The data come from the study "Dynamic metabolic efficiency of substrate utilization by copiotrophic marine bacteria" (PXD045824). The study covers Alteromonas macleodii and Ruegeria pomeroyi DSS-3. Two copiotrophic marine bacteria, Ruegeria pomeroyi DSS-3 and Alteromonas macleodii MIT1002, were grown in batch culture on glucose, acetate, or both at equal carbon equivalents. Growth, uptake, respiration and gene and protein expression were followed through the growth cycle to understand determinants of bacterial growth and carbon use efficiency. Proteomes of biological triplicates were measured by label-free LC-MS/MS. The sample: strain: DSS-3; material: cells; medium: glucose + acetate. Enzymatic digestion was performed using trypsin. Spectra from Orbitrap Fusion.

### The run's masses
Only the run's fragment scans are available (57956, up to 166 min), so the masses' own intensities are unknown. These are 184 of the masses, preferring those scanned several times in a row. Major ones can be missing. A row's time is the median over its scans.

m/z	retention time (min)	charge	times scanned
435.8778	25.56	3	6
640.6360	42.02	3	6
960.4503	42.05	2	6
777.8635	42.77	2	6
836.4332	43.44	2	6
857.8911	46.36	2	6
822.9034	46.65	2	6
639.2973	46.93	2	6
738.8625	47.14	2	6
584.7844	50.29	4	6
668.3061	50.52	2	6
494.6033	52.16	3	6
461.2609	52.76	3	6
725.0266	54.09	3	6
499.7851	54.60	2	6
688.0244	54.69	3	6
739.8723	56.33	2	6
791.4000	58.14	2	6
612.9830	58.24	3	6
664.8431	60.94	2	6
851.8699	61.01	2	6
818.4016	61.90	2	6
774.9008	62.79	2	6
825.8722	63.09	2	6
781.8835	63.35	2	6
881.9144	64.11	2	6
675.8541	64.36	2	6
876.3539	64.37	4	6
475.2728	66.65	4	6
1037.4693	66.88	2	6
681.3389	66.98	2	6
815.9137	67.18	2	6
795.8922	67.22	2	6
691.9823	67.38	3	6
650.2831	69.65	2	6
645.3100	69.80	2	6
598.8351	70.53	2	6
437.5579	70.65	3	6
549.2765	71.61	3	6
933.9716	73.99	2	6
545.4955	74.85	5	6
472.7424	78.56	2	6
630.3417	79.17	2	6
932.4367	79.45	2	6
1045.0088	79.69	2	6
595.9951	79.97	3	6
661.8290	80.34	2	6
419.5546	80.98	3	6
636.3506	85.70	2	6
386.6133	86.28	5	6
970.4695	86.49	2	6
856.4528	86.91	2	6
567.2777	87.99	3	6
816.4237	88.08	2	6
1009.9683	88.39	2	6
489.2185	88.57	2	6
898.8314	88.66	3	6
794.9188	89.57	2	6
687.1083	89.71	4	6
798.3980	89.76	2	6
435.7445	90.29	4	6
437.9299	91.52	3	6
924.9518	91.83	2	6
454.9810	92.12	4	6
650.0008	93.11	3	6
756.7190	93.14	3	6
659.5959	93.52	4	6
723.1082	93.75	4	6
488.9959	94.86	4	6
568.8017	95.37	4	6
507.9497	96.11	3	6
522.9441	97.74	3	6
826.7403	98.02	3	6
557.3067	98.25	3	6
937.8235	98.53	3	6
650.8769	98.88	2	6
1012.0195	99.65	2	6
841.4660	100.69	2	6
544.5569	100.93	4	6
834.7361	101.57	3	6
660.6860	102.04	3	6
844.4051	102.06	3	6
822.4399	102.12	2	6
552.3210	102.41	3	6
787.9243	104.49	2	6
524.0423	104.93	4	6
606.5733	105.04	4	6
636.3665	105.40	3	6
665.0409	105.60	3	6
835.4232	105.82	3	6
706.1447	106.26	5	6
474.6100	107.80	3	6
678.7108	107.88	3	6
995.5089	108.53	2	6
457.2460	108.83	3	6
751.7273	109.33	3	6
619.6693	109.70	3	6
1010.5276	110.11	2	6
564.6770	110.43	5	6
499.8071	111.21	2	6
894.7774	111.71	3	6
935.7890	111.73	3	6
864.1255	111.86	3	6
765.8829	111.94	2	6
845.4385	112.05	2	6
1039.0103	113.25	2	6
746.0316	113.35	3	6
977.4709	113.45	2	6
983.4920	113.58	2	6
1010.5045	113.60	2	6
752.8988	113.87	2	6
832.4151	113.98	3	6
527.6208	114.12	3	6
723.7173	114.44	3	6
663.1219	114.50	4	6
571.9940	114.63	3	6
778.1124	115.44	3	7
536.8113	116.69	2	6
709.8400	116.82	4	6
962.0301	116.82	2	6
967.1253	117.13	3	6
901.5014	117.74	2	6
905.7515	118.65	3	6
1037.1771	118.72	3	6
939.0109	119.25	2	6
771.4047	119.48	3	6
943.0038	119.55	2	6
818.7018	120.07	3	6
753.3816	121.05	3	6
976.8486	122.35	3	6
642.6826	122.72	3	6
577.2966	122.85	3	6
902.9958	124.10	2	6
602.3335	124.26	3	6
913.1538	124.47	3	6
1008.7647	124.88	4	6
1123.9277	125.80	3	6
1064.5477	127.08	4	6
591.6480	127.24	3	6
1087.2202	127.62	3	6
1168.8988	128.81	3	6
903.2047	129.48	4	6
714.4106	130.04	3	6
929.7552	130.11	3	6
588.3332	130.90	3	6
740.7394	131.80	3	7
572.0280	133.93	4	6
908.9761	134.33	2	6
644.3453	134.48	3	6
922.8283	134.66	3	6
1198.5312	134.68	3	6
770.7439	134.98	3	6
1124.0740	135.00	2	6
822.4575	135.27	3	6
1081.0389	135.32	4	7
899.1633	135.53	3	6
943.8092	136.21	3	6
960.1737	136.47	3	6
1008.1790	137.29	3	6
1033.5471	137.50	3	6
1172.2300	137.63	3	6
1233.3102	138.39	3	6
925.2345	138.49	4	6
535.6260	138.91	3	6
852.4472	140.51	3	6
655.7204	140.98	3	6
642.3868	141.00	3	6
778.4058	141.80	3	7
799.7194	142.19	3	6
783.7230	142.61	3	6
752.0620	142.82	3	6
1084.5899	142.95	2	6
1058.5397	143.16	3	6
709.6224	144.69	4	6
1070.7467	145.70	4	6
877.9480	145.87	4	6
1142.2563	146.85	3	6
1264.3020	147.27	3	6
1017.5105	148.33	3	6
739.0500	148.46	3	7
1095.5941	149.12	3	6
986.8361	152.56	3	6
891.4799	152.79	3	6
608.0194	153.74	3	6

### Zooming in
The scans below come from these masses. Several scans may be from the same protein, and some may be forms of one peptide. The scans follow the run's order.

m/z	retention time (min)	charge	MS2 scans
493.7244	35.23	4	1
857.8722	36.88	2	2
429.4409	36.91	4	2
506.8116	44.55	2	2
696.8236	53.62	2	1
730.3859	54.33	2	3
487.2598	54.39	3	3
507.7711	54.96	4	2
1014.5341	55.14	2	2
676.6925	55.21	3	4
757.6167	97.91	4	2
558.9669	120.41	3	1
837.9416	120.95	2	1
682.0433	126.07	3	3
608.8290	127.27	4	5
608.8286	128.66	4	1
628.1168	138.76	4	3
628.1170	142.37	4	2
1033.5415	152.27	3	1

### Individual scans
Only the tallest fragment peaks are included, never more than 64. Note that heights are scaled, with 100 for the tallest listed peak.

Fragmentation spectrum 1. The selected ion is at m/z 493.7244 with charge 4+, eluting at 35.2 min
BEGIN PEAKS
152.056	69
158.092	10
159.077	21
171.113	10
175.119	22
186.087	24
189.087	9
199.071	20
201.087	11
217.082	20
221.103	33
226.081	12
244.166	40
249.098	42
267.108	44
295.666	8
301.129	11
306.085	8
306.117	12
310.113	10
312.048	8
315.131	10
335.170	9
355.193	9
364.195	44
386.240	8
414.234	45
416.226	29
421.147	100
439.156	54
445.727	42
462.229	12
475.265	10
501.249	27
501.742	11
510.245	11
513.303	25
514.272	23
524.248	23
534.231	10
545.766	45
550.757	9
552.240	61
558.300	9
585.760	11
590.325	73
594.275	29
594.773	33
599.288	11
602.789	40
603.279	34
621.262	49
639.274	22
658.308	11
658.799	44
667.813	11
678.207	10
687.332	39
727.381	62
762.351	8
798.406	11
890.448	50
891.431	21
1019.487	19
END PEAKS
Fragment assignments: 590.325 -> y5+; 295.666 -> y5++; 727.381 -> y6+; 364.195 -> y6++; 890.448 -> y7+; 445.727 -> y7++; 1019.487 -> y8+; 510.245 -> y8++; 545.766 -> y9++; 602.789 -> y10++; 267.108 -> b2+; 439.156 -> b4+; 552.240 -> b5+; 639.274 -> b6+; 355.193 -> y6-H2O++; 594.275 -> y10-NH3++; 658.308 -> y11-H2O++; 658.799 -> y11-NH3++; 249.098 -> b2-H2O+; 306.117 -> b3-H2O+; 421.147 -> b4-H2O+; 534.231 -> b5-H2O+; 621.262 -> b6-H2O+; 524.248 -> a5+; 158.092 -> NA-CO internal; 159.077 -> SA internal; 186.087 -> NA internal; 189.087 -> SE-CO internal; 199.071 -> SE-H2O internal; 201.087 -> AE internal; 217.082 -> SE internal; 301.129 -> YH internal; 310.113 -> HGD internal; 315.131 -> ENA internal; 594.773 -> y10-NH3++ isotope
Proposed sequence: EHGDLSENAEYHSAREK - 0.99

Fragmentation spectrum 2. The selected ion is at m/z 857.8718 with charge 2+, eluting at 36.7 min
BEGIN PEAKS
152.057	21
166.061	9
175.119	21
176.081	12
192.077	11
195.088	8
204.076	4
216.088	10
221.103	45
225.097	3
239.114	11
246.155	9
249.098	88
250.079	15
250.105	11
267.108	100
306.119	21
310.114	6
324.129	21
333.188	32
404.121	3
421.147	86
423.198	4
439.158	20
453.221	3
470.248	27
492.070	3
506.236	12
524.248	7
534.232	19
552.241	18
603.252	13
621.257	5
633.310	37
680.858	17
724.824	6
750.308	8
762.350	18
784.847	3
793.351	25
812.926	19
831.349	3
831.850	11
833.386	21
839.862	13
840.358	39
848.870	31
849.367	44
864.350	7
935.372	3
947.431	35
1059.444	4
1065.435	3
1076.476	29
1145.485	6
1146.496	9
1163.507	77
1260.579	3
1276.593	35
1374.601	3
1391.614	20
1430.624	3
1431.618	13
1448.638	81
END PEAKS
Compared with scan 1, this peptide measures about 257.14 Da lighter. Shared peaks include that scan's b2+, b4+ and b5+. Moved by the same mass: that scan's y5+ to 333.188 (y3+ here), y6+ to 470.248 (y4+ here), y7+ to 633.310 (y5+ here), y8+ to 762.350 (y6+ here).
Fragment assignments: 175.119 -> y1+; 246.155 -> y2+; 333.188 -> y3+; 470.248 -> y4+; 633.310 -> y5+; 762.350 -> y6+; 833.386 -> y7+; 947.431 -> y8+; 1076.476 -> y9+; 1163.507 -> y10+; 1276.593 -> y11+; 1391.614 -> y12+; 1448.638 -> y13+; 724.824 -> y13++; 793.351 -> y14++; 267.108 -> b2+; 324.129 -> b3+; 439.158 -> b4+; 552.241 -> b5+; 453.221 -> y4-NH3+; 1059.444 -> y9-NH3+; 1374.601 -> y12-NH3+; 1430.624 -> y13-H2O+; 1431.618 -> y13-NH3+; 249.098 -> b2-H2O+; 306.119 -> b3-H2O+; 421.147 -> b4-H2O+; 534.232 -> b5-H2O+; 621.257 -> b6-H2O+; 750.308 -> b7-H2O+; 864.350 -> b8-H2O+; 239.114 -> a2+; 524.248 -> a5+; 848.870 -> p-H2O++; 849.367 -> p-NH3++; 195.088 -> HG internal; 225.097 -> HS internal; 310.114 -> HGD internal; 423.198 -> HGDL internal
Proposed sequence: EHGDLSENAEYHSAR - 0.99

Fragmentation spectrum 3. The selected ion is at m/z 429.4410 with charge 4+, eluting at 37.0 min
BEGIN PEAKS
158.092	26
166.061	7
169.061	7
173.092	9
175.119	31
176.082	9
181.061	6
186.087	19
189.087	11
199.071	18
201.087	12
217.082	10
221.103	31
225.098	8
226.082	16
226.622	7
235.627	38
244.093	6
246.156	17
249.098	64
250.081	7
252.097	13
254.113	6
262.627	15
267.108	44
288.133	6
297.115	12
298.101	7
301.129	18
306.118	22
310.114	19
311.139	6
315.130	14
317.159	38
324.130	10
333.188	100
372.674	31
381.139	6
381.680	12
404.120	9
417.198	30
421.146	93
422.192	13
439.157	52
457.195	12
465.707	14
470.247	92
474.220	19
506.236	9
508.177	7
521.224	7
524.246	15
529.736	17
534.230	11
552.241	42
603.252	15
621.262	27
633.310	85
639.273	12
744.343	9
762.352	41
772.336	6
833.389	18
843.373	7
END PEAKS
Same neutral mass as scan 2, at another charge and at about the same time. The peaks in common include scan 2's b5+, y1+, y2+, y3+, y4+, y5+, y6+ and y7+.
Fragment assignments: 175.119 -> y1+; 246.156 -> y2+; 333.188 -> y3+; 470.247 -> y4+; 235.627 -> y4++; 633.310 -> y5+; 317.159 -> y5++; 762.352 -> y6+; 381.680 -> y6++; 833.389 -> y7+; 417.198 -> y7++; 474.220 -> y8++; 267.108 -> b2+; 324.130 -> b3+; 439.157 -> b4+; 552.241 -> b5+; 639.273 -> b6+; 158.092 -> y1-NH3+; 226.622 -> y4-H2O++; 744.343 -> y6-H2O+; 372.674 -> y6-H2O++; 465.707 -> y8-NH3++; 529.736 -> y9-H2O++; 249.098 -> b2-H2O+; 306.118 -> b3-H2O+; 421.146 -> b4-H2O+; 534.230 -> b5-H2O+; 621.262 -> b6-H2O+; 524.246 -> a5+; 173.092 -> AE-CO internal; 186.087 -> NA internal; 189.087 -> SE-CO internal; 199.071 -> SE-H2O internal; 201.087 -> AE internal; 217.082 -> SE internal; 225.098 -> HS internal; 226.082 -> EN-H2O internal; 244.093 -> EN internal; 301.129 -> YH internal; 310.114 -> HGD internal; 315.130 -> ENA internal
Proposed sequence: EHGDLSENAEYHSAR - 0.99

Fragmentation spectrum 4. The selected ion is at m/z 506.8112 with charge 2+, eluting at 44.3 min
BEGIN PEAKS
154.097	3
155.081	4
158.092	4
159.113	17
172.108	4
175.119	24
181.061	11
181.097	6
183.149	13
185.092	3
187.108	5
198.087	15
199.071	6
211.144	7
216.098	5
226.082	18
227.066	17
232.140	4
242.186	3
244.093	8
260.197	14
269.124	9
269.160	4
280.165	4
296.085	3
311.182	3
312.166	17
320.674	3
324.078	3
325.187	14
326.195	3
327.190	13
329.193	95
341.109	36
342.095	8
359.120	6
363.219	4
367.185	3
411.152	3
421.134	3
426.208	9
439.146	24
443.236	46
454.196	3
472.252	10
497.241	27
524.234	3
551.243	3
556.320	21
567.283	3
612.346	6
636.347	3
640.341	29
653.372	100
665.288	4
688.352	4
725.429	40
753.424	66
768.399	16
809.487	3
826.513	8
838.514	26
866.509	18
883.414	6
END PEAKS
Fragment assignments: 260.197 -> y2+; 826.513 -> y7+; 187.108 -> b2+; 472.252 -> b4+; 640.341 -> b6+; 320.674 -> b6++; 753.424 -> b7+; 866.509 -> b8+; 242.186 -> y2-H2O+; 809.487 -> y7-NH3+; 159.113 -> a2+; 612.346 -> a6+; 725.429 -> a7+; 838.514 -> a8+
Proposed sequence: SVERPAIIK - 0.99
Another precursor seems to contribute: QDDPLNPGR, charge 2, m/z 506.25; its peaks: 175.119 -> y1+; 232.140 -> y2+; 244.093 -> b2+; 329.193 -> y3+; 359.120 -> b3+; 443.236 -> y4+; 556.320 -> y5+; 653.372 -> y6+; 768.399 -> y7+

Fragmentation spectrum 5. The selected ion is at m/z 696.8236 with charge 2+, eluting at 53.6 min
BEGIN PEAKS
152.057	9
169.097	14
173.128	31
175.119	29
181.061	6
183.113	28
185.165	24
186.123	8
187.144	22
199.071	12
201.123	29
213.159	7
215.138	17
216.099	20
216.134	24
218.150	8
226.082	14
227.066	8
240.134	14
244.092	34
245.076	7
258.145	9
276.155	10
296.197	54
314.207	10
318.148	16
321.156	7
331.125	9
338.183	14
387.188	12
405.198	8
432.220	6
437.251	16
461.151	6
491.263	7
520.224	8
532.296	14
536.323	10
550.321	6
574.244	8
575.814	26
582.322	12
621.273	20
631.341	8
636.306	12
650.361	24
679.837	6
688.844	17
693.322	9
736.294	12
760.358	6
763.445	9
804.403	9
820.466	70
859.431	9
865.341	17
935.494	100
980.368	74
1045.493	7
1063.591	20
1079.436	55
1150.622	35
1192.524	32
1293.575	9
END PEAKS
Fragment assignments: 276.155 -> y2+; 405.198 -> y3+; 520.224 -> y4+; 621.273 -> y5+; 736.294 -> y6+; 865.341 -> y7+; 980.368 -> y8+; 1079.436 -> y9+; 1192.524 -> y10+; 1293.575 -> y11+; 201.123 -> b2+; 314.207 -> b3+; 258.145 -> y2-H2O+; 387.188 -> y3-H2O+; 183.113 -> b2-H2O+; 296.197 -> b3-H2O+; 173.128 -> a2+; 461.151 -> DEDT internal
Proposed sequence: VTLVDEDTDEEK - 0.99
Another precursor seems to contribute: NESKDGLNVVYR, charge 2, m/z 697.36; its peaks: 175.119 -> y1+; 244.092 -> b2+; 331.125 -> b3+; 338.183 -> y2+; 437.251 -> y3+; 574.244 -> b5+; 650.361 -> y5+; 763.445 -> y6+; 820.466 -> y7+; 935.494 -> y8+; 1063.591 -> y9+; 1150.622 -> y10+

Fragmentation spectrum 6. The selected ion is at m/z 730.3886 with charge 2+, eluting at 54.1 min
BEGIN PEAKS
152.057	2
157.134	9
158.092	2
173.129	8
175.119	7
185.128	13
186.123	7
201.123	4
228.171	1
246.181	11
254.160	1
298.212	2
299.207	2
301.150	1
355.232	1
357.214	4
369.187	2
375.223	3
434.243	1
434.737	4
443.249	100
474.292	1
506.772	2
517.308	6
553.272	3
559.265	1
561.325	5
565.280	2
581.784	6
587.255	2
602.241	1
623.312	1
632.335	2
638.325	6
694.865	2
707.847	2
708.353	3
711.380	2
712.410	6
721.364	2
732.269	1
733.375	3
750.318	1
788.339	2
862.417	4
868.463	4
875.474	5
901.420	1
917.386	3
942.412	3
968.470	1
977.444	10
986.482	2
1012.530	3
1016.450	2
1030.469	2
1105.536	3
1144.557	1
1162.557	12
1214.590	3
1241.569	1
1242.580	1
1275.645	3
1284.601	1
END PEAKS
Fragment assignments: 246.181 -> y2+; 375.223 -> y3+; 474.292 -> y4+; 561.325 -> y5+; 733.375 -> y7+; 862.417 -> y8+; 977.444 -> y9+; 1105.536 -> y10+; 553.272 -> y10++; 1162.557 -> y11+; 581.784 -> y11++; 1275.645 -> y12+; 638.325 -> y12++; 694.865 -> y13++; 185.128 -> b2+; 298.212 -> b3+; 355.232 -> b4+; 986.482 -> b10+; 1214.590 -> b12+; 228.171 -> y2-H2O+; 357.214 -> y3-H2O+; 1144.557 -> y11-H2O+; 968.470 -> b10-H2O+; 157.134 -> a2+; 299.207 -> IGK internal; 301.150 -> GKD internal
Proposed sequence: ALIGKDEGDSVEVK - 0.99
Another precursor seems to contribute: TVEEDPRDLTGAR, charge 2, m/z 729.86; its peaks: 175.119 -> y1+; 201.123 -> b2+; 517.308 -> y5+; 632.335 -> y6+; 942.412 -> b8+; 1284.601 -> b12+

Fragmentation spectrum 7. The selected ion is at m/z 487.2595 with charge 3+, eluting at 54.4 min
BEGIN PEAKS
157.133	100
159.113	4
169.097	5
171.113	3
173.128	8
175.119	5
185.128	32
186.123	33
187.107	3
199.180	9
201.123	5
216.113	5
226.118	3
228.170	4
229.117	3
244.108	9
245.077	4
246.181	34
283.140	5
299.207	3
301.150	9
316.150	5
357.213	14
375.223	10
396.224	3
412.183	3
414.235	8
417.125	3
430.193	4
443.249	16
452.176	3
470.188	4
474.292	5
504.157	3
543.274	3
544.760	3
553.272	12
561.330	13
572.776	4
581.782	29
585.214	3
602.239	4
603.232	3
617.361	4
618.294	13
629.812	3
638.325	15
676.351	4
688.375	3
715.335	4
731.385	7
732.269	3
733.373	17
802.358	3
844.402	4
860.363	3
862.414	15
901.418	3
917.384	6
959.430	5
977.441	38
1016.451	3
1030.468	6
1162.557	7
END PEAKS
The same neutral mass as scan 6, at another charge and at about the same time. Shared peaks include that scan's y4+, y7+, y8+, y9+, y10++, y11+, y11++ and y12++.
Fragment assignments: 246.181 -> y2+; 375.223 -> y3+; 474.292 -> y4+; 676.351 -> y6+; 733.373 -> y7+; 862.414 -> y8+; 977.441 -> y9+; 553.272 -> y10++; 1162.557 -> y11+; 581.782 -> y11++; 638.325 -> y12++; 185.128 -> b2+; 543.274 -> b11++; 228.170 -> y2-H2O+; 357.213 -> y3-H2O+; 844.402 -> y8-H2O+; 959.430 -> y9-H2O+; 544.760 -> y10-NH3++; 572.776 -> y11-H2O++; 629.812 -> y12-NH3++; 157.133 -> a2+; 159.113 -> SV-CO internal; 169.097 -> SV-H2O internal; 171.113 -> IG internal; 186.123 -> GK internal; 187.107 -> SV internal; 201.123 -> VE-CO internal; 229.117 -> VE internal; 245.077 -> DE internal; 299.207 -> IGK internal; 301.150 -> GKD internal; 316.150 -> SVE internal; 414.235 -> IGKD internal; 417.125 -> DEGD internal; 430.193 -> GKDE internal
Proposed sequence: ALIGKDEGDSVEVK - 0.99

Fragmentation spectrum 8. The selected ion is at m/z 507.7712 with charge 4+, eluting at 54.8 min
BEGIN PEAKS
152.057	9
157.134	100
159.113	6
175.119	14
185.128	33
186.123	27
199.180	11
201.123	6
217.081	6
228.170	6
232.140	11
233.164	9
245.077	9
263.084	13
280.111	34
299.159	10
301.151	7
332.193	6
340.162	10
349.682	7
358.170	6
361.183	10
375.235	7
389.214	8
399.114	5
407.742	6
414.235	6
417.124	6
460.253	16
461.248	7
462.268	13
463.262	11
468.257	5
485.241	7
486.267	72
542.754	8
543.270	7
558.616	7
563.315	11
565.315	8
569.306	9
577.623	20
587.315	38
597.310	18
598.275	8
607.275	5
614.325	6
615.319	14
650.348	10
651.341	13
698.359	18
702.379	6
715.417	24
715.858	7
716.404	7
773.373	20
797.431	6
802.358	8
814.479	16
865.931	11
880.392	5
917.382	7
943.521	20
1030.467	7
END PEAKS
Relative to scan 6, this peptide measures about 568.29 Da heavier. Recurring here: that scan's b2+. Moved by the same mass, divided by the ion's charge: that scan's y2+ to 814.479 (y8+ here), y3+ to 943.521 (y9+ here), y11++ to 865.931 (y17++ here).
Fragment assignments: 332.193 -> y3+; 389.214 -> y4+; 486.267 -> y5+; 587.315 -> y6+; 814.479 -> y8+; 407.742 -> y8++; 943.521 -> y9+; 565.315 -> y11++; 651.341 -> y13++; 715.858 -> y14++; 773.373 -> y15++; 558.616 -> y16+++; 865.931 -> y17++; 577.623 -> y17+++; 615.319 -> y18+++; 185.128 -> b2+; 569.306 -> y6-H2O+; 463.262 -> y9-H2O++; 233.164 -> b5-H2O++; 157.134 -> a2+; 186.123 -> GK internal; 217.081 -> DE-CO internal; 228.170 -> VK internal; 245.077 -> DE internal; 301.151 -> GKD internal; 340.162 -> PGGQ internal; 414.235 -> IGKD internal; 417.124 -> DEGD internal
Proposed sequence: ALIGKDEGDSVEVKTPGGQK - 0.99
Another precursor seems to contribute: IFTLHADHEQNASTSTVR, charge 4, m/z 507.50; its peaks: 175.119 -> y1+; 375.235 -> y3+; 462.268 -> y4+; 563.315 -> y5+; 650.348 -> y6+

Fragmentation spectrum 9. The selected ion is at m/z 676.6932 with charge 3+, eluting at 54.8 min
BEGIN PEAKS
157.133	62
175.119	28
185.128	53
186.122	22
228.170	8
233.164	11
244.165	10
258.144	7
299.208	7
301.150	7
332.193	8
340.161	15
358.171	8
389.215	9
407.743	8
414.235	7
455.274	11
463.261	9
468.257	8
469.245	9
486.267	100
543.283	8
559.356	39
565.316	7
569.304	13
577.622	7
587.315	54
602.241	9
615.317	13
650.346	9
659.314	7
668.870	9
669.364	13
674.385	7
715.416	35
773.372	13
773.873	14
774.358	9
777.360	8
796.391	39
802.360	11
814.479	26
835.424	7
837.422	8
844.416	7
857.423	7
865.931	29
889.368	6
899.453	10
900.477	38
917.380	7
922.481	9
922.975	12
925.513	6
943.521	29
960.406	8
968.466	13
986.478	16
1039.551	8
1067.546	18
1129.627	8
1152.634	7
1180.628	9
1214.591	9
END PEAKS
The same neutral mass as scan 8, in a different charge state and at about the same time. Shared peaks include that scan's y8+, y8++, y9+, y11++, y15++, y17++, y17+++ and y18+++.
Fragment assignments: 332.193 -> y3+; 389.215 -> y4+; 486.267 -> y5+; 587.315 -> y6+; 715.416 -> y7+; 814.479 -> y8+; 407.743 -> y8++; 943.521 -> y9+; 1129.627 -> y11+; 565.316 -> y11++; 773.372 -> y15++; 837.422 -> y16++; 865.931 -> y17++; 577.622 -> y17+++; 922.481 -> y18++; 615.317 -> y18+++; 185.128 -> b2+; 899.453 -> b9+; 986.478 -> b10+; 543.283 -> b11++; 1214.591 -> b12+; 258.144 -> y2-NH3+; 469.245 -> y5-NH3+; 569.304 -> y6-H2O+; 925.513 -> y9-H2O+; 463.261 -> y9-H2O++; 857.423 -> y17-NH3++; 233.164 -> b5-H2O++; 968.466 -> b10-H2O+; 1067.546 -> b11-H2O+; 157.133 -> a2+; 186.122 -> GK internal; 228.170 -> VK internal; 299.208 -> IGK internal; 301.150 -> GKD internal; 340.161 -> PGGQ internal; 414.235 -> IGKD internal; 773.873 -> y15++ isotope; 922.975 -> y18++ isotope
Proposed sequence: ALIGKDEGDSVEVKTPGGQK - 0.99

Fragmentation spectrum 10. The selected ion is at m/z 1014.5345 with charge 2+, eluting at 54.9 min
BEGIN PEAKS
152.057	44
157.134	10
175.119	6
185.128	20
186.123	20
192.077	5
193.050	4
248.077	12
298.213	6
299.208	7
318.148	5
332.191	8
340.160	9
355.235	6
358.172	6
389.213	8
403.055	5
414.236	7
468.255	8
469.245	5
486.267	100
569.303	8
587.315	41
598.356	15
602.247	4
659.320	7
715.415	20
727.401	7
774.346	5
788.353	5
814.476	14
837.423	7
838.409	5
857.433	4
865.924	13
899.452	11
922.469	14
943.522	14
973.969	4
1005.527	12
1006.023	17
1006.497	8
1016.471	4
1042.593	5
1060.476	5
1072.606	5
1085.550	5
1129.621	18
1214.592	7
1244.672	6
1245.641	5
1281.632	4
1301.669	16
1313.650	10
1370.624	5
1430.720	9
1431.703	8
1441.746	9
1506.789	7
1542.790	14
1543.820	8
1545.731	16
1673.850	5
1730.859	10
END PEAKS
The same neutral mass as scan 8, at another charge and at about the same time. Recurring here: scan 8's b2+, y3+, y4+, y5+, y6+, y8+, y9+ and y17++.
Fragment assignments: 332.191 -> y3+; 389.213 -> y4+; 486.267 -> y5+; 587.315 -> y6+; 715.415 -> y7+; 814.476 -> y8+; 943.522 -> y9+; 1042.593 -> y10+; 1129.621 -> y11+; 1244.672 -> y12+; 1301.669 -> y13+; 1430.720 -> y14+; 1545.731 -> y15+; 1673.850 -> y16+; 837.423 -> y16++; 1730.859 -> y17+; 865.924 -> y17++; 922.469 -> y18++; 185.128 -> b2+; 298.213 -> b3+; 355.235 -> b4+; 598.356 -> b6+; 727.401 -> b7+; 899.452 -> b9+; 1085.550 -> b11+; 1214.592 -> b12+; 1313.650 -> b13+; 1441.746 -> b14+; 1542.790 -> b15+; 469.245 -> y5-NH3+; 569.303 -> y6-H2O+; 857.433 -> y17-NH3++; 157.134 -> a2+; 1005.527 -> p-H2O++; 1006.023 -> p-NH3++; 186.123 -> GK internal; 299.208 -> IGK internal; 340.160 -> PGGQ internal; 414.236 -> IGKD internal
Proposed sequence: ALIGKDEGDSVEVKTPGGQK - 0.99

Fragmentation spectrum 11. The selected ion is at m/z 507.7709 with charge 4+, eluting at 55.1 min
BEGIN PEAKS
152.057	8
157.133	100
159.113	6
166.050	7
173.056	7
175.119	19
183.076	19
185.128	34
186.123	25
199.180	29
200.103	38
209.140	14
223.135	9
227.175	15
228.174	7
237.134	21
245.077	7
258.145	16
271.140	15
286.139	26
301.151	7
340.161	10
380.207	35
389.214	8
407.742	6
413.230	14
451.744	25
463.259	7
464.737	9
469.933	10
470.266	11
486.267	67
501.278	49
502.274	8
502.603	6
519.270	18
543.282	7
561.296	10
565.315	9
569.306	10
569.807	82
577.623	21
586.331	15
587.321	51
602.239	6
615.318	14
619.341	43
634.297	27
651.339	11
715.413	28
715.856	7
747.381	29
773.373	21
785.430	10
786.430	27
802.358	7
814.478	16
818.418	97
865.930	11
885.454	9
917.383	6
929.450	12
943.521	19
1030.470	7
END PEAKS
The same neutral mass as scan 10, at another charge and at about the same time. The peaks in common include that scan's b2+, y4+, y5+, y7+, y8+, y9+ and y17++.
Fragment assignments: 389.214 -> y4+; 486.267 -> y5+; 715.413 -> y7+; 814.478 -> y8+; 407.742 -> y8++; 943.521 -> y9+; 565.315 -> y11++; 651.339 -> y13++; 715.856 -> y14++; 773.373 -> y15++; 865.930 -> y17++; 577.623 -> y17+++; 615.318 -> y18+++; 185.128 -> b2+; 543.282 -> b11++; 258.145 -> y2-NH3+; 569.306 -> y6-H2O+; 463.259 -> y9-H2O++; 157.133 -> a2+; 301.151 -> GKD internal; 340.161 -> PGGQ internal
Proposed sequence: ALIGKDEGDSVEVKTPGGQK - 0.99

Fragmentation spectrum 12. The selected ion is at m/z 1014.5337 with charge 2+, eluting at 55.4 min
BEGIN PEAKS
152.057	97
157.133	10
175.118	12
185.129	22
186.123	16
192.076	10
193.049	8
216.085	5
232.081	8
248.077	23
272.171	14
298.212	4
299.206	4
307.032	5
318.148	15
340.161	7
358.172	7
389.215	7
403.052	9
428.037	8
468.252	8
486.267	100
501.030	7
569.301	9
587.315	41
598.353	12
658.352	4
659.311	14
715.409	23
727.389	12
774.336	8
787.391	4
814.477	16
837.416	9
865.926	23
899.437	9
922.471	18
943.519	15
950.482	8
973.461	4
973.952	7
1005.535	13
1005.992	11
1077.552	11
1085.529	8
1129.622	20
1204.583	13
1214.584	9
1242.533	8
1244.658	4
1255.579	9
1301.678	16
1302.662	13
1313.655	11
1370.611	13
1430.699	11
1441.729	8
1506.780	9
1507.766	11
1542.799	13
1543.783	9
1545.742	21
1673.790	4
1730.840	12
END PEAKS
Same precursor as scan 10 and at about the same time. The peaks in common include that scan's y12+, y13+, y14+, y15+, y16++, y17+, y17++ and y18++.
Fragment assignments: 389.215 -> y4+; 486.267 -> y5+; 587.315 -> y6+; 715.409 -> y7+; 814.477 -> y8+; 943.519 -> y9+; 1129.622 -> y11+; 1244.658 -> y12+; 1301.678 -> y13+; 1430.699 -> y14+; 1545.742 -> y15+; 837.416 -> y16++; 1730.840 -> y17+; 865.926 -> y17++; 922.471 -> y18++; 185.129 -> b2+; 298.212 -> b3+; 598.353 -> b6+; 727.389 -> b7+; 899.437 -> b9+; 1085.529 -> b11+; 1214.584 -> b12+; 1313.655 -> b13+; 1441.729 -> b14+; 1542.799 -> b15+; 569.301 -> y6-H2O+; 157.133 -> a2+; 1005.535 -> p-H2O++; 186.123 -> GK internal; 299.206 -> IGK internal; 340.161 -> PGGQ internal
Proposed sequence: ALIGKDEGDSVEVKTPGGQK - 0.99

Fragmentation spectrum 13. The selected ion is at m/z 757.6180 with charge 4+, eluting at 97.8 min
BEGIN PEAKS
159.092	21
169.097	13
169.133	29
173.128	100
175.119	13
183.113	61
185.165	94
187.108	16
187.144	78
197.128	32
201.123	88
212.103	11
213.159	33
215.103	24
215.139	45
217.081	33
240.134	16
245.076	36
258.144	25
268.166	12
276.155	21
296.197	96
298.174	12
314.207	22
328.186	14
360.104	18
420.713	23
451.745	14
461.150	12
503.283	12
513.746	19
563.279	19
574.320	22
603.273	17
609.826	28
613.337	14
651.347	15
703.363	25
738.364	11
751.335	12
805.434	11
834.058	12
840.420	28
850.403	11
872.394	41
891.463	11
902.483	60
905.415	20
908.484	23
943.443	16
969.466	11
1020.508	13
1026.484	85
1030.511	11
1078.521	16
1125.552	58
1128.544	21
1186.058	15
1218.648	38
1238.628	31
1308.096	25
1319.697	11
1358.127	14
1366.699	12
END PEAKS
Against scan 5, this peptide measures about 1634.81 Da heavier. Shared peaks include scan 5's b2+, b3+ and y2+.
Fragment assignments: 276.155 -> y2+; 503.283 -> y4+; 574.320 -> y5+; 703.363 -> y6+; 840.420 -> y7+; 420.713 -> y7++; 969.466 -> y8+; 1026.484 -> y9+; 513.746 -> y9++; 1125.552 -> y10+; 563.279 -> y10++; 1238.628 -> y11+; 1366.699 -> y12+; 891.463 -> y15++; 1020.508 -> y17++; 1128.544 -> y19++; 1186.058 -> y20++; 834.058 -> y21+++; 1308.096 -> y22++; 872.394 -> y22+++; 905.415 -> y23+++; 201.123 -> b2+; 314.207 -> b3+; 258.144 -> y2-H2O+; 183.113 -> b2-H2O+; 296.197 -> b3-H2O+; 943.443 -> b16-NH3++; 173.128 -> a2+; 185.165 -> LV-CO internal; 187.108 -> VD-CO internal; 187.144 -> TL-CO internal; 197.128 -> TL-H2O internal; 213.159 -> LV internal; 215.103 -> VD internal; 215.139 -> TL internal; 217.081 -> DT internal; 245.076 -> DE internal; 328.186 -> LVD internal; 360.104 -> DED internal; 461.150 -> DEDT internal; 159.092 -> immonium W
Proposed sequence: VTLVDEDTDEEKTWQIVGEHEANIEK - 0.99

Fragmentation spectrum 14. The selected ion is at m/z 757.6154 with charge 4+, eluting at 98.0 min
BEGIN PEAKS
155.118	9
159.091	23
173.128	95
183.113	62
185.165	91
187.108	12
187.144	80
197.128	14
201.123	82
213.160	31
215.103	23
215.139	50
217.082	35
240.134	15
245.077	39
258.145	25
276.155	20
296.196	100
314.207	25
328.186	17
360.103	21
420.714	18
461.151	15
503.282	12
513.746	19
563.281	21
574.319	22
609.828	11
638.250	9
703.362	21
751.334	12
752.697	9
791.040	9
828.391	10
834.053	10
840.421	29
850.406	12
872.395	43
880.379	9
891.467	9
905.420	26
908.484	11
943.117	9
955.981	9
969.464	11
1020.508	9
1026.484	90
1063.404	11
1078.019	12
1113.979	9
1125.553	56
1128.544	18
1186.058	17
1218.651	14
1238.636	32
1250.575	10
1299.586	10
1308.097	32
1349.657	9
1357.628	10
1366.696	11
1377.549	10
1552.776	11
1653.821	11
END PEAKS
Same precursor as scan 13 and at about the same time. The peaks in common include scan 13's y15++, y17++, y19++, y20++, y21+++, y22++, y22+++ and y23+++.
Fragment assignments: 276.155 -> y2+; 503.282 -> y4+; 574.319 -> y5+; 703.362 -> y6+; 840.421 -> y7+; 420.714 -> y7++; 969.464 -> y8+; 1026.484 -> y9+; 513.746 -> y9++; 1125.553 -> y10+; 563.281 -> y10++; 1238.636 -> y11+; 1366.696 -> y12+; 1552.776 -> y13+; 1653.821 -> y14+; 891.467 -> y15++; 955.981 -> y16++; 1020.508 -> y17++; 1078.019 -> y18++; 1128.544 -> y19++; 752.697 -> y19+++; 1186.058 -> y20++; 791.040 -> y20+++; 1250.575 -> y21++; 834.053 -> y21+++; 1308.097 -> y22++; 872.395 -> y22+++; 1357.628 -> y23++; 905.420 -> y23+++; 943.117 -> y24+++; 201.123 -> b2+; 314.207 -> b3+; 258.145 -> y2-H2O+; 1349.657 -> y12-NH3+; 1299.586 -> y22-NH3++; 183.113 -> b2-H2O+; 296.196 -> b3-H2O+; 173.128 -> a2+; 185.165 -> LV-CO internal; 187.108 -> VD-CO internal; 187.144 -> TL-CO internal; 197.128 -> TL-H2O internal; 213.160 -> LV internal; 215.103 -> VD internal; 215.139 -> TL internal; 217.082 -> DT internal; 245.077 -> DE internal; 328.186 -> LVD internal; 360.103 -> DED internal; 461.151 -> DEDT internal; 159.091 -> immonium W
Proposed sequence: VTLVDEDTDEEKTWQIVGEHEANIEK - 0.99

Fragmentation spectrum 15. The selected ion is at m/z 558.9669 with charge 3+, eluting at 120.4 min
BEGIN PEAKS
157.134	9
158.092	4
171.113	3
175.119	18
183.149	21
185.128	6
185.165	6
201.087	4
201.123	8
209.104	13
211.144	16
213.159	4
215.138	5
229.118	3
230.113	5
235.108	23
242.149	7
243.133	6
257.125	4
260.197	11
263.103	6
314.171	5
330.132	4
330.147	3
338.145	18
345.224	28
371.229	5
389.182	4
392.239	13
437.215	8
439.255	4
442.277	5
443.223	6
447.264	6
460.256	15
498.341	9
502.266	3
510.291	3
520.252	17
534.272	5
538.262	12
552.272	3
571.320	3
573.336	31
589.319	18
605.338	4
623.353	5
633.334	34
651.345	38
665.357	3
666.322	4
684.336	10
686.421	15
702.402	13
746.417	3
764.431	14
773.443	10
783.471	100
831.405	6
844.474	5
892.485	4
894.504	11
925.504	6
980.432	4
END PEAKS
Fragment assignments: 260.197 -> y2+; 589.319 -> y5+; 702.402 -> y6+; 773.443 -> y7+; 844.474 -> y8+; 211.144 -> b2+; 684.336 -> b7+; 831.405 -> b8+; 371.229 -> y3-H2O+; 666.322 -> b7-H2O+; 183.149 -> a2+
Proposed sequence: IPMTPSGFAALEAELK - 0.90
Another precursor seems to contribute: AHEVTLLQPLLDAVR, charge 3, m/z 558.99; its peaks: 175.119 -> y1+; 209.104 -> b2+; 338.145 -> b3+; 345.224 -> y3+; 437.215 -> b4+; 538.262 -> b5+; 573.336 -> y5+; 651.345 -> b6+; 686.421 -> y6+; 764.431 -> b7+; 783.471 -> y7+; 892.485 -> b8+

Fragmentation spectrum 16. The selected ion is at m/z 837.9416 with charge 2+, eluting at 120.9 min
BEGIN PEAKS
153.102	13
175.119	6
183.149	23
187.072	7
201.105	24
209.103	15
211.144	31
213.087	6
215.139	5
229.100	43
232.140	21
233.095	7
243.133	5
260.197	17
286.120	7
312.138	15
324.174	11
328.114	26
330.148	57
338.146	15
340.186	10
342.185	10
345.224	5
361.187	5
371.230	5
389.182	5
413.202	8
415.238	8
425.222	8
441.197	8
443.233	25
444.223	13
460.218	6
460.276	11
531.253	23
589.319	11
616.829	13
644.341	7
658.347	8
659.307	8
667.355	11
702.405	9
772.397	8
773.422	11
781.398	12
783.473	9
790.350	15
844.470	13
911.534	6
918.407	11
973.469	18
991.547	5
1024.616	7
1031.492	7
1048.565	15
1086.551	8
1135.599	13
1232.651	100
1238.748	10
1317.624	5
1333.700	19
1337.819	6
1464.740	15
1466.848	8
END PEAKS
The same neutral mass as scan 15, at another charge. Recurring here: scan 15's b2+, y2+, y5+, y6+ and y8+.
Fragment assignments: 260.197 -> y2+; 460.276 -> y4+; 589.319 -> y5+; 702.405 -> y6+; 844.470 -> y8+; 991.547 -> y9+; 1048.565 -> y10+; 1135.599 -> y11+; 1232.651 -> y12+; 616.829 -> y12++; 1333.700 -> y13+; 667.355 -> y13++; 1464.740 -> y14+; 781.398 -> y15++; 211.144 -> b2+; 342.185 -> b3+; 443.233 -> b4+; 371.230 -> y3-H2O+; 658.347 -> y13-H2O++; 772.397 -> y15-H2O++; 324.174 -> b3-H2O+; 425.222 -> b4-H2O+; 183.149 -> a2+; 415.238 -> a4+; 201.105 -> PM-CO internal; 215.139 -> LE-CO internal; 229.100 -> PM internal; 233.095 -> MT internal; 243.133 -> LE internal; 312.138 -> PMT-H2O internal; 330.148 -> PMT internal; 389.182 -> PSGF internal; 460.218 -> PSGFA internal
Proposed sequence: IPMTPSGFAALEAELK - 0.99
Another precursor seems to contribute: EGIPDDIPLELGTQLQMQSPDGR, charge 3, m/z 837.08; its peaks: 175.119 -> y1+; 187.072 -> b2+; 232.140 -> y2+; 444.223 -> y4+; 531.253 -> y5+; 659.307 -> y6+; 790.350 -> y7+; 918.407 -> y8+; 1031.492 -> y9+; 1317.624 -> y12+

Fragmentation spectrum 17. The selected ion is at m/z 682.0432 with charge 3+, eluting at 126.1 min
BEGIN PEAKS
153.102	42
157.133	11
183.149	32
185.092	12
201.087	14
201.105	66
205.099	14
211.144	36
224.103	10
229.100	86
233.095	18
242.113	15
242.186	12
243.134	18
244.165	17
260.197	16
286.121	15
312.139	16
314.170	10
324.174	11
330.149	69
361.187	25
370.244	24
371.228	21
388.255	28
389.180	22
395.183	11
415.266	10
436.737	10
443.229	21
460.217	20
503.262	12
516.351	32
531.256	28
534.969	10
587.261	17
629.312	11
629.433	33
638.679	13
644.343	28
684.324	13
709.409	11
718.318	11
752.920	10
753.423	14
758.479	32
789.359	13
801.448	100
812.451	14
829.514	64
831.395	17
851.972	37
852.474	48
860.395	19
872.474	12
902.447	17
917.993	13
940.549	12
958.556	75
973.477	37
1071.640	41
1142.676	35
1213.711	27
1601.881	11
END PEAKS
Compared with scan 15, the neutral mass is about 369.23 Da heavier. Recurring here: scan 15's b2+ and y2+. Moved by the same mass: that scan's y5+ to 958.556 (y8+ here), y6+ to 1071.640 (y9+ here), y7+ to 1142.676 (y10+ here), y8+ to 1213.711 (y11+ here).
Fragment assignments: 260.197 -> y2+; 388.255 -> y3+; 516.351 -> y4+; 629.433 -> y5+; 758.479 -> y6+; 829.514 -> y7+; 415.266 -> y7++; 958.556 -> y8+; 1071.640 -> y9+; 1142.676 -> y10+; 1213.711 -> y11+; 709.409 -> y13++; 752.920 -> y14++; 1601.881 -> y15+; 801.448 -> y15++; 851.972 -> y16++; 211.144 -> b2+; 443.229 -> b4+; 902.447 -> b9+; 973.477 -> b10+; 242.186 -> y2-H2O+; 370.244 -> y3-H2O+; 371.228 -> y3-NH3+; 940.549 -> y8-H2O+; 324.174 -> b3-H2O+; 183.149 -> a2+; 185.092 -> PS internal; 201.087 -> EA internal; 201.105 -> PM-CO internal; 205.099 -> GF internal; 224.103 -> PSG-H2O internal; 229.100 -> PM internal; 233.095 -> MT internal; 242.113 -> PSG internal; 243.134 -> LE internal; 312.139 -> PMT-H2O internal; 314.170 -> ALE internal; 330.149 -> PMT internal; 389.180 -> PSGF internal; 460.217 -> PSGFA internal; 531.256 -> PSGFAA internal; 753.423 -> y14++ isotope; 852.474 -> y16++ isotope
Proposed sequence: IPMTPSGFAALEAELKQLK - 0.99

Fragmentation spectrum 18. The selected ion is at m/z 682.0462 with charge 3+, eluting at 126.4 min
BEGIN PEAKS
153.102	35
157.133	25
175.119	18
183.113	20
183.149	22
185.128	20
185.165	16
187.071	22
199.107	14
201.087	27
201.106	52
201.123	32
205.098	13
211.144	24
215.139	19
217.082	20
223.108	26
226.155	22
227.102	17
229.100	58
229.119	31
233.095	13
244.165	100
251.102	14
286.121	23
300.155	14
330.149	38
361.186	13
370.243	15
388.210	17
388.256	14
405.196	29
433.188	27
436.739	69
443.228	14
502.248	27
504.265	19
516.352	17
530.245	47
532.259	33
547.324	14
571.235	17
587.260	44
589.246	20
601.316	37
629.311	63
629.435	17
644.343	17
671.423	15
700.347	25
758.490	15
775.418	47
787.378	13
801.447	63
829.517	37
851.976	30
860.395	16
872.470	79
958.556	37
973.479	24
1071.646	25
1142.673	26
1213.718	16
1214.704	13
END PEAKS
Same precursor as scan 17 and at about the same time. Shared peaks include that scan's y6+, y7+, y8+, y9+, y10+, y11+, y15++ and y16++.
Fragment assignments: 388.256 -> y3+; 516.352 -> y4+; 629.435 -> y5+; 758.490 -> y6+; 829.517 -> y7+; 958.556 -> y8+; 1071.646 -> y9+; 1142.673 -> y10+; 1213.718 -> y11+; 801.447 -> y15++; 851.976 -> y16++; 211.144 -> b2+; 443.228 -> b4+; 973.479 -> b10+; 370.243 -> y3-H2O+; 183.149 -> a2+; 330.149 -> PMT internal
Proposed sequence: IPMTPSGFAALEAELKQLK - 0.99

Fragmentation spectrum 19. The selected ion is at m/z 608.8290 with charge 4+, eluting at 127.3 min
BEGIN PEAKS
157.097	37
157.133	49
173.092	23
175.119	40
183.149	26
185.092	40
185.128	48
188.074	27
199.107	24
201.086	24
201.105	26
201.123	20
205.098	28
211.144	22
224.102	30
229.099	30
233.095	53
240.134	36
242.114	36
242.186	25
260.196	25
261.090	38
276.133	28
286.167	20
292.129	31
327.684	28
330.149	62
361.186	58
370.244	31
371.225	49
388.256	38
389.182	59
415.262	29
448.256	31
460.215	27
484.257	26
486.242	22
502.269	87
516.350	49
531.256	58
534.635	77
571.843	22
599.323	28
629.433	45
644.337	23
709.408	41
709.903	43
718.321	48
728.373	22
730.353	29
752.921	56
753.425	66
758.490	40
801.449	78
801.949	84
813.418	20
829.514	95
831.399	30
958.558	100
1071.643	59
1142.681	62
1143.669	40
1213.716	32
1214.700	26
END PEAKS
Compared with scan 18, this peptide measures about 388.17 Da heavier. Recurring here: scan 18's y4+, y5+, y7+, y8+, y9+, y10+, y11+ and y15++. Moved by the same mass: scan 18's b2+ to 599.323 (b5+ here).
Fragment assignments: 260.196 -> y2+; 388.256 -> y3+; 516.350 -> y4+; 629.433 -> y5+; 829.514 -> y7+; 415.262 -> y7++; 958.558 -> y8+; 1071.643 -> y9+; 1142.681 -> y10+; 571.843 -> y10++; 1213.716 -> y11+; 709.408 -> y13++; 752.921 -> y14++; 801.449 -> y15++; 534.635 -> y15+++; 261.090 -> b2+; 389.182 -> b3+; 502.269 -> b4+; 599.323 -> b5+; 242.186 -> y2-H2O+; 370.244 -> y3-H2O+; 371.225 -> y3-NH3+; 484.257 -> b4-H2O+; 233.095 -> a2+; 361.186 -> a3+; 157.097 -> PS-CO internal; 157.133 -> AL-CO internal; 173.092 -> EA-CO internal; 183.149 -> IP-CO internal; 185.092 -> PS internal; 185.128 -> AL internal; 199.107 -> TP internal; 201.086 -> EA internal; 201.105 -> PM-CO internal; 205.098 -> GF internal; 211.144 -> IP internal; 224.102 -> PSG-H2O internal; 229.099 -> PM internal; 242.114 -> PSG internal; 276.133 -> GFA internal; 292.129 -> SGF internal; 330.149 -> PMT internal; 531.256 -> PSGFAA internal; 709.903 -> y13++ isotope; 753.425 -> y14++ isotope; 801.949 -> y15++ isotope
Proposed sequence: MEKIPMTPSGFAALEAELKQLK - 0.99

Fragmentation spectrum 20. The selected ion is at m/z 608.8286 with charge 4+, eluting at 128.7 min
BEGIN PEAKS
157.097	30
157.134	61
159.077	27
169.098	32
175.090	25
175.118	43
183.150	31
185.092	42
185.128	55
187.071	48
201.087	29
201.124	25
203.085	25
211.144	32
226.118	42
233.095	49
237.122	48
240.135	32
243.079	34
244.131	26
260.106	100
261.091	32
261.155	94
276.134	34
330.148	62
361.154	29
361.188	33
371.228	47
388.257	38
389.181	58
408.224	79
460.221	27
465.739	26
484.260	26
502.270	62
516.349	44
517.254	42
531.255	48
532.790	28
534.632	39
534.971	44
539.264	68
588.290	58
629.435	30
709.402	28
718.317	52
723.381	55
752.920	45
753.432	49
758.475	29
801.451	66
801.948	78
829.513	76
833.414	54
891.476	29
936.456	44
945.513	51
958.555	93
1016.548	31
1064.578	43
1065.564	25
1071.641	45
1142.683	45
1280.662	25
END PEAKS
Same precursor as scan 19. The peaks in common include that scan's y7+, y8+, y9+, y10+, y13++, y14++, y15++ and y15+++.
Fragment assignments: 388.257 -> y3+; 516.349 -> y4+; 629.435 -> y5+; 758.475 -> y6+; 829.513 -> y7+; 958.555 -> y8+; 1071.641 -> y9+; 1142.683 -> y10+; 709.402 -> y13++; 752.920 -> y14++; 801.451 -> y15++; 534.632 -> y15+++; 261.091 -> b2+; 389.181 -> b3+; 502.270 -> b4+; 371.228 -> y3-NH3+; 243.079 -> b2-H2O+; 484.260 -> b4-H2O+; 233.095 -> a2+; 361.188 -> a3+; 276.134 -> GFA internal; 330.148 -> PMT internal; 460.221 -> PSGFA internal; 531.255 -> PSGFAA internal; 534.971 -> y15+++ isotope; 801.948 -> y15++ isotope
Proposed sequence: MEKIPMTPSGFAALEAELKQLK - 0.99
Another precursor seems to contribute: MQTYAGPALAAHVIDPAIAMFNK, charge 4, m/z 608.31; its peaks: 260.106 -> b2+; 261.155 -> y2+; 361.154 -> b3+; 408.224 -> y3+; 539.264 -> y4+; 723.381 -> y6+; 891.476 -> y8+

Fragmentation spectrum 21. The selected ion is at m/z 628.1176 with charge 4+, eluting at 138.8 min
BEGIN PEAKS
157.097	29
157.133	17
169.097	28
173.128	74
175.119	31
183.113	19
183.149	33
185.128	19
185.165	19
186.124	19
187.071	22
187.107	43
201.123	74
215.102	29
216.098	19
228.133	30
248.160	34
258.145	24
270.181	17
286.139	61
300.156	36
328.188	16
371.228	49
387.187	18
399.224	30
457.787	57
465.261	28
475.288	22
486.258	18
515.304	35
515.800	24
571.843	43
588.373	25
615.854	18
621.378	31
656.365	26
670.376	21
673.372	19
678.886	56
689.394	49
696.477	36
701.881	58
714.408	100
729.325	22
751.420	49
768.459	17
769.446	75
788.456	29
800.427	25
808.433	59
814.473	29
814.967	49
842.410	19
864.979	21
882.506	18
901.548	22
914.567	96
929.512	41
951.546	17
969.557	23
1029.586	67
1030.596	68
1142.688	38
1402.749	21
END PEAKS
Fragment assignments: 475.288 -> y5+; 588.373 -> y6+; 914.567 -> y9+; 457.787 -> y9++; 1029.586 -> y10+; 515.304 -> y10++; 1142.688 -> y11+; 571.843 -> y11++; 621.378 -> y12++; 678.886 -> y13++; 714.408 -> y14++; 814.473 -> y16++; 371.228 -> b3+; 670.376 -> b6+; 769.446 -> b7+; 969.557 -> b9+; 788.456 -> b23+++; 951.546 -> b9-H2O+; 216.098 -> SGA internal; 258.145 -> LSG internal; 270.181 -> GVL internal; 286.139 -> EGV internal; 300.156 -> LEG internal; 328.188 -> DVI internal; 387.187 -> SLAD internal; 399.224 -> LEGV internal; 814.967 -> y16++ isotope; 1030.596 -> y10+ isotope
Proposed sequence: IKELEGVLSLADVIDPTKLSGAIK - 0.99

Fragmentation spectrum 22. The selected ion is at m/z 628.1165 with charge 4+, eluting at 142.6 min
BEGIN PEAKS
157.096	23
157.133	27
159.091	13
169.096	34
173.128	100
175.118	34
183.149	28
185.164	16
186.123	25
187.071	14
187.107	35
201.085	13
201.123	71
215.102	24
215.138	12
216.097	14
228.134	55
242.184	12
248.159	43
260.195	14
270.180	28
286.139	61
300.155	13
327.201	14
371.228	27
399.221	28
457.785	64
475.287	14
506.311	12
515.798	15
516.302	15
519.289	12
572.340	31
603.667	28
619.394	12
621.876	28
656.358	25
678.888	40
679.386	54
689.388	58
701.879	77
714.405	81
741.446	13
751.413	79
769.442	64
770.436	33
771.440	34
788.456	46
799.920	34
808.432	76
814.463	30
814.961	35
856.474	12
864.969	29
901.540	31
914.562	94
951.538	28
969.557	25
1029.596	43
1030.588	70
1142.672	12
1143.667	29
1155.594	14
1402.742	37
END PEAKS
The same precursor as scan 21, but 4 min later. Recurring here: that scan's y5+, y9+, y9++, y10+, y11+, y13++, y14++ and y16++.
Fragment assignments: 260.195 -> y2+; 475.287 -> y5+; 914.562 -> y9+; 457.785 -> y9++; 1029.596 -> y10+; 1142.672 -> y11+; 678.888 -> y13++; 714.405 -> y14++; 814.463 -> y16++; 242.184 -> b2+; 371.228 -> b3+; 769.442 -> b7+; 969.557 -> b9+; 788.456 -> b23+++; 951.538 -> b9-H2O+; 741.446 -> a7+; 216.097 -> SGA internal; 286.139 -> EGV internal; 300.155 -> LEG internal; 327.201 -> PTK internal; 399.221 -> LEGV internal; 679.386 -> y13++ isotope; 814.961 -> y16++ isotope
Proposed sequence: IKELEGVLSLADVIDPTKLSGAIK - 0.99
Another precursor seems to contribute: GVINVGDSIEIVGIRDTK, charge 3, m/z 629.01; its peaks: 157.096 -> b2+; 248.159 -> y2+; 270.180 -> b3+; 519.289 -> y4+; 689.388 -> y6+; 901.540 -> y8+; 1030.588 -> y9+; 1143.667 -> y10+; 1402.742 -> y13+

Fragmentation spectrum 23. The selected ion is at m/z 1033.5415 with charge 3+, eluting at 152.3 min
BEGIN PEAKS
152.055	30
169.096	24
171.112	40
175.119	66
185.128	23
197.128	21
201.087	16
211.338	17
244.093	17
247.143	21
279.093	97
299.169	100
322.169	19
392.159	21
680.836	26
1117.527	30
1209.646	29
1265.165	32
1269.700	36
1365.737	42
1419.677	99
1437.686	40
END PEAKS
Fragment assignments: none
Proposed sequence: unidentified

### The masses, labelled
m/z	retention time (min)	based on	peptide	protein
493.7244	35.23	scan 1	EHGDLSENAEYHSAREK	greA
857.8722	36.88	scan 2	EHGDLSENAEYHSAR	greA
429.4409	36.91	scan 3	EHGDLSENAEYHSAR	greA
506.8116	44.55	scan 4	SVERPAIIK	greA
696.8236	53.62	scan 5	VTLVDEDTDEEK	greA
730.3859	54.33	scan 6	ALIGKDEGDSVEVK	greA
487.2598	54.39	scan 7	ALIGKDEGDSVEVK	greA
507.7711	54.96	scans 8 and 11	ALIGKDEGDSVEVKTPGGQK	greA
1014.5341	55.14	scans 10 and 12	ALIGKDEGDSVEVKTPGGQK	greA
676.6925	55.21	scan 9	ALIGKDEGDSVEVKTPGGQK	greA
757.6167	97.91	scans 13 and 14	VTLVDEDTDEEKTWQIVGEHEANIEK	greA
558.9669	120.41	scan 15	IPMTPSGFAALEAELK	greA
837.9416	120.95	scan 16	IPMTPSGFAALEAELK	greA
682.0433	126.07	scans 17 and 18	IPMTPSGFAALEAELKQLK	greA
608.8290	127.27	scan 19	MEKIPMTPSGFAALEAELKQLK	greA
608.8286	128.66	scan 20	MEKIPMTPSGFAALEAELKQLK	greA
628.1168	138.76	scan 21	IKELEGVLSLADVIDPTKLSGAIK	greA
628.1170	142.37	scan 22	IKELEGVLSLADVIDPTKLSGAIK	greA
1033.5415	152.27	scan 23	no label	-

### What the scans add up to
- Scans 1, 2, 3, 4, 5, 6, 7, 8, 9, 10, 11, 12, 13, 14, 15, 16, 17, 18, 19, 20, 21 and 22: 11 peptides of Transcription elongation factor GreA (greA, Q5LXA4). These scans cover residues 1-31, 38-54, 62-85, 90-115 and 127-146 of its 156 residues.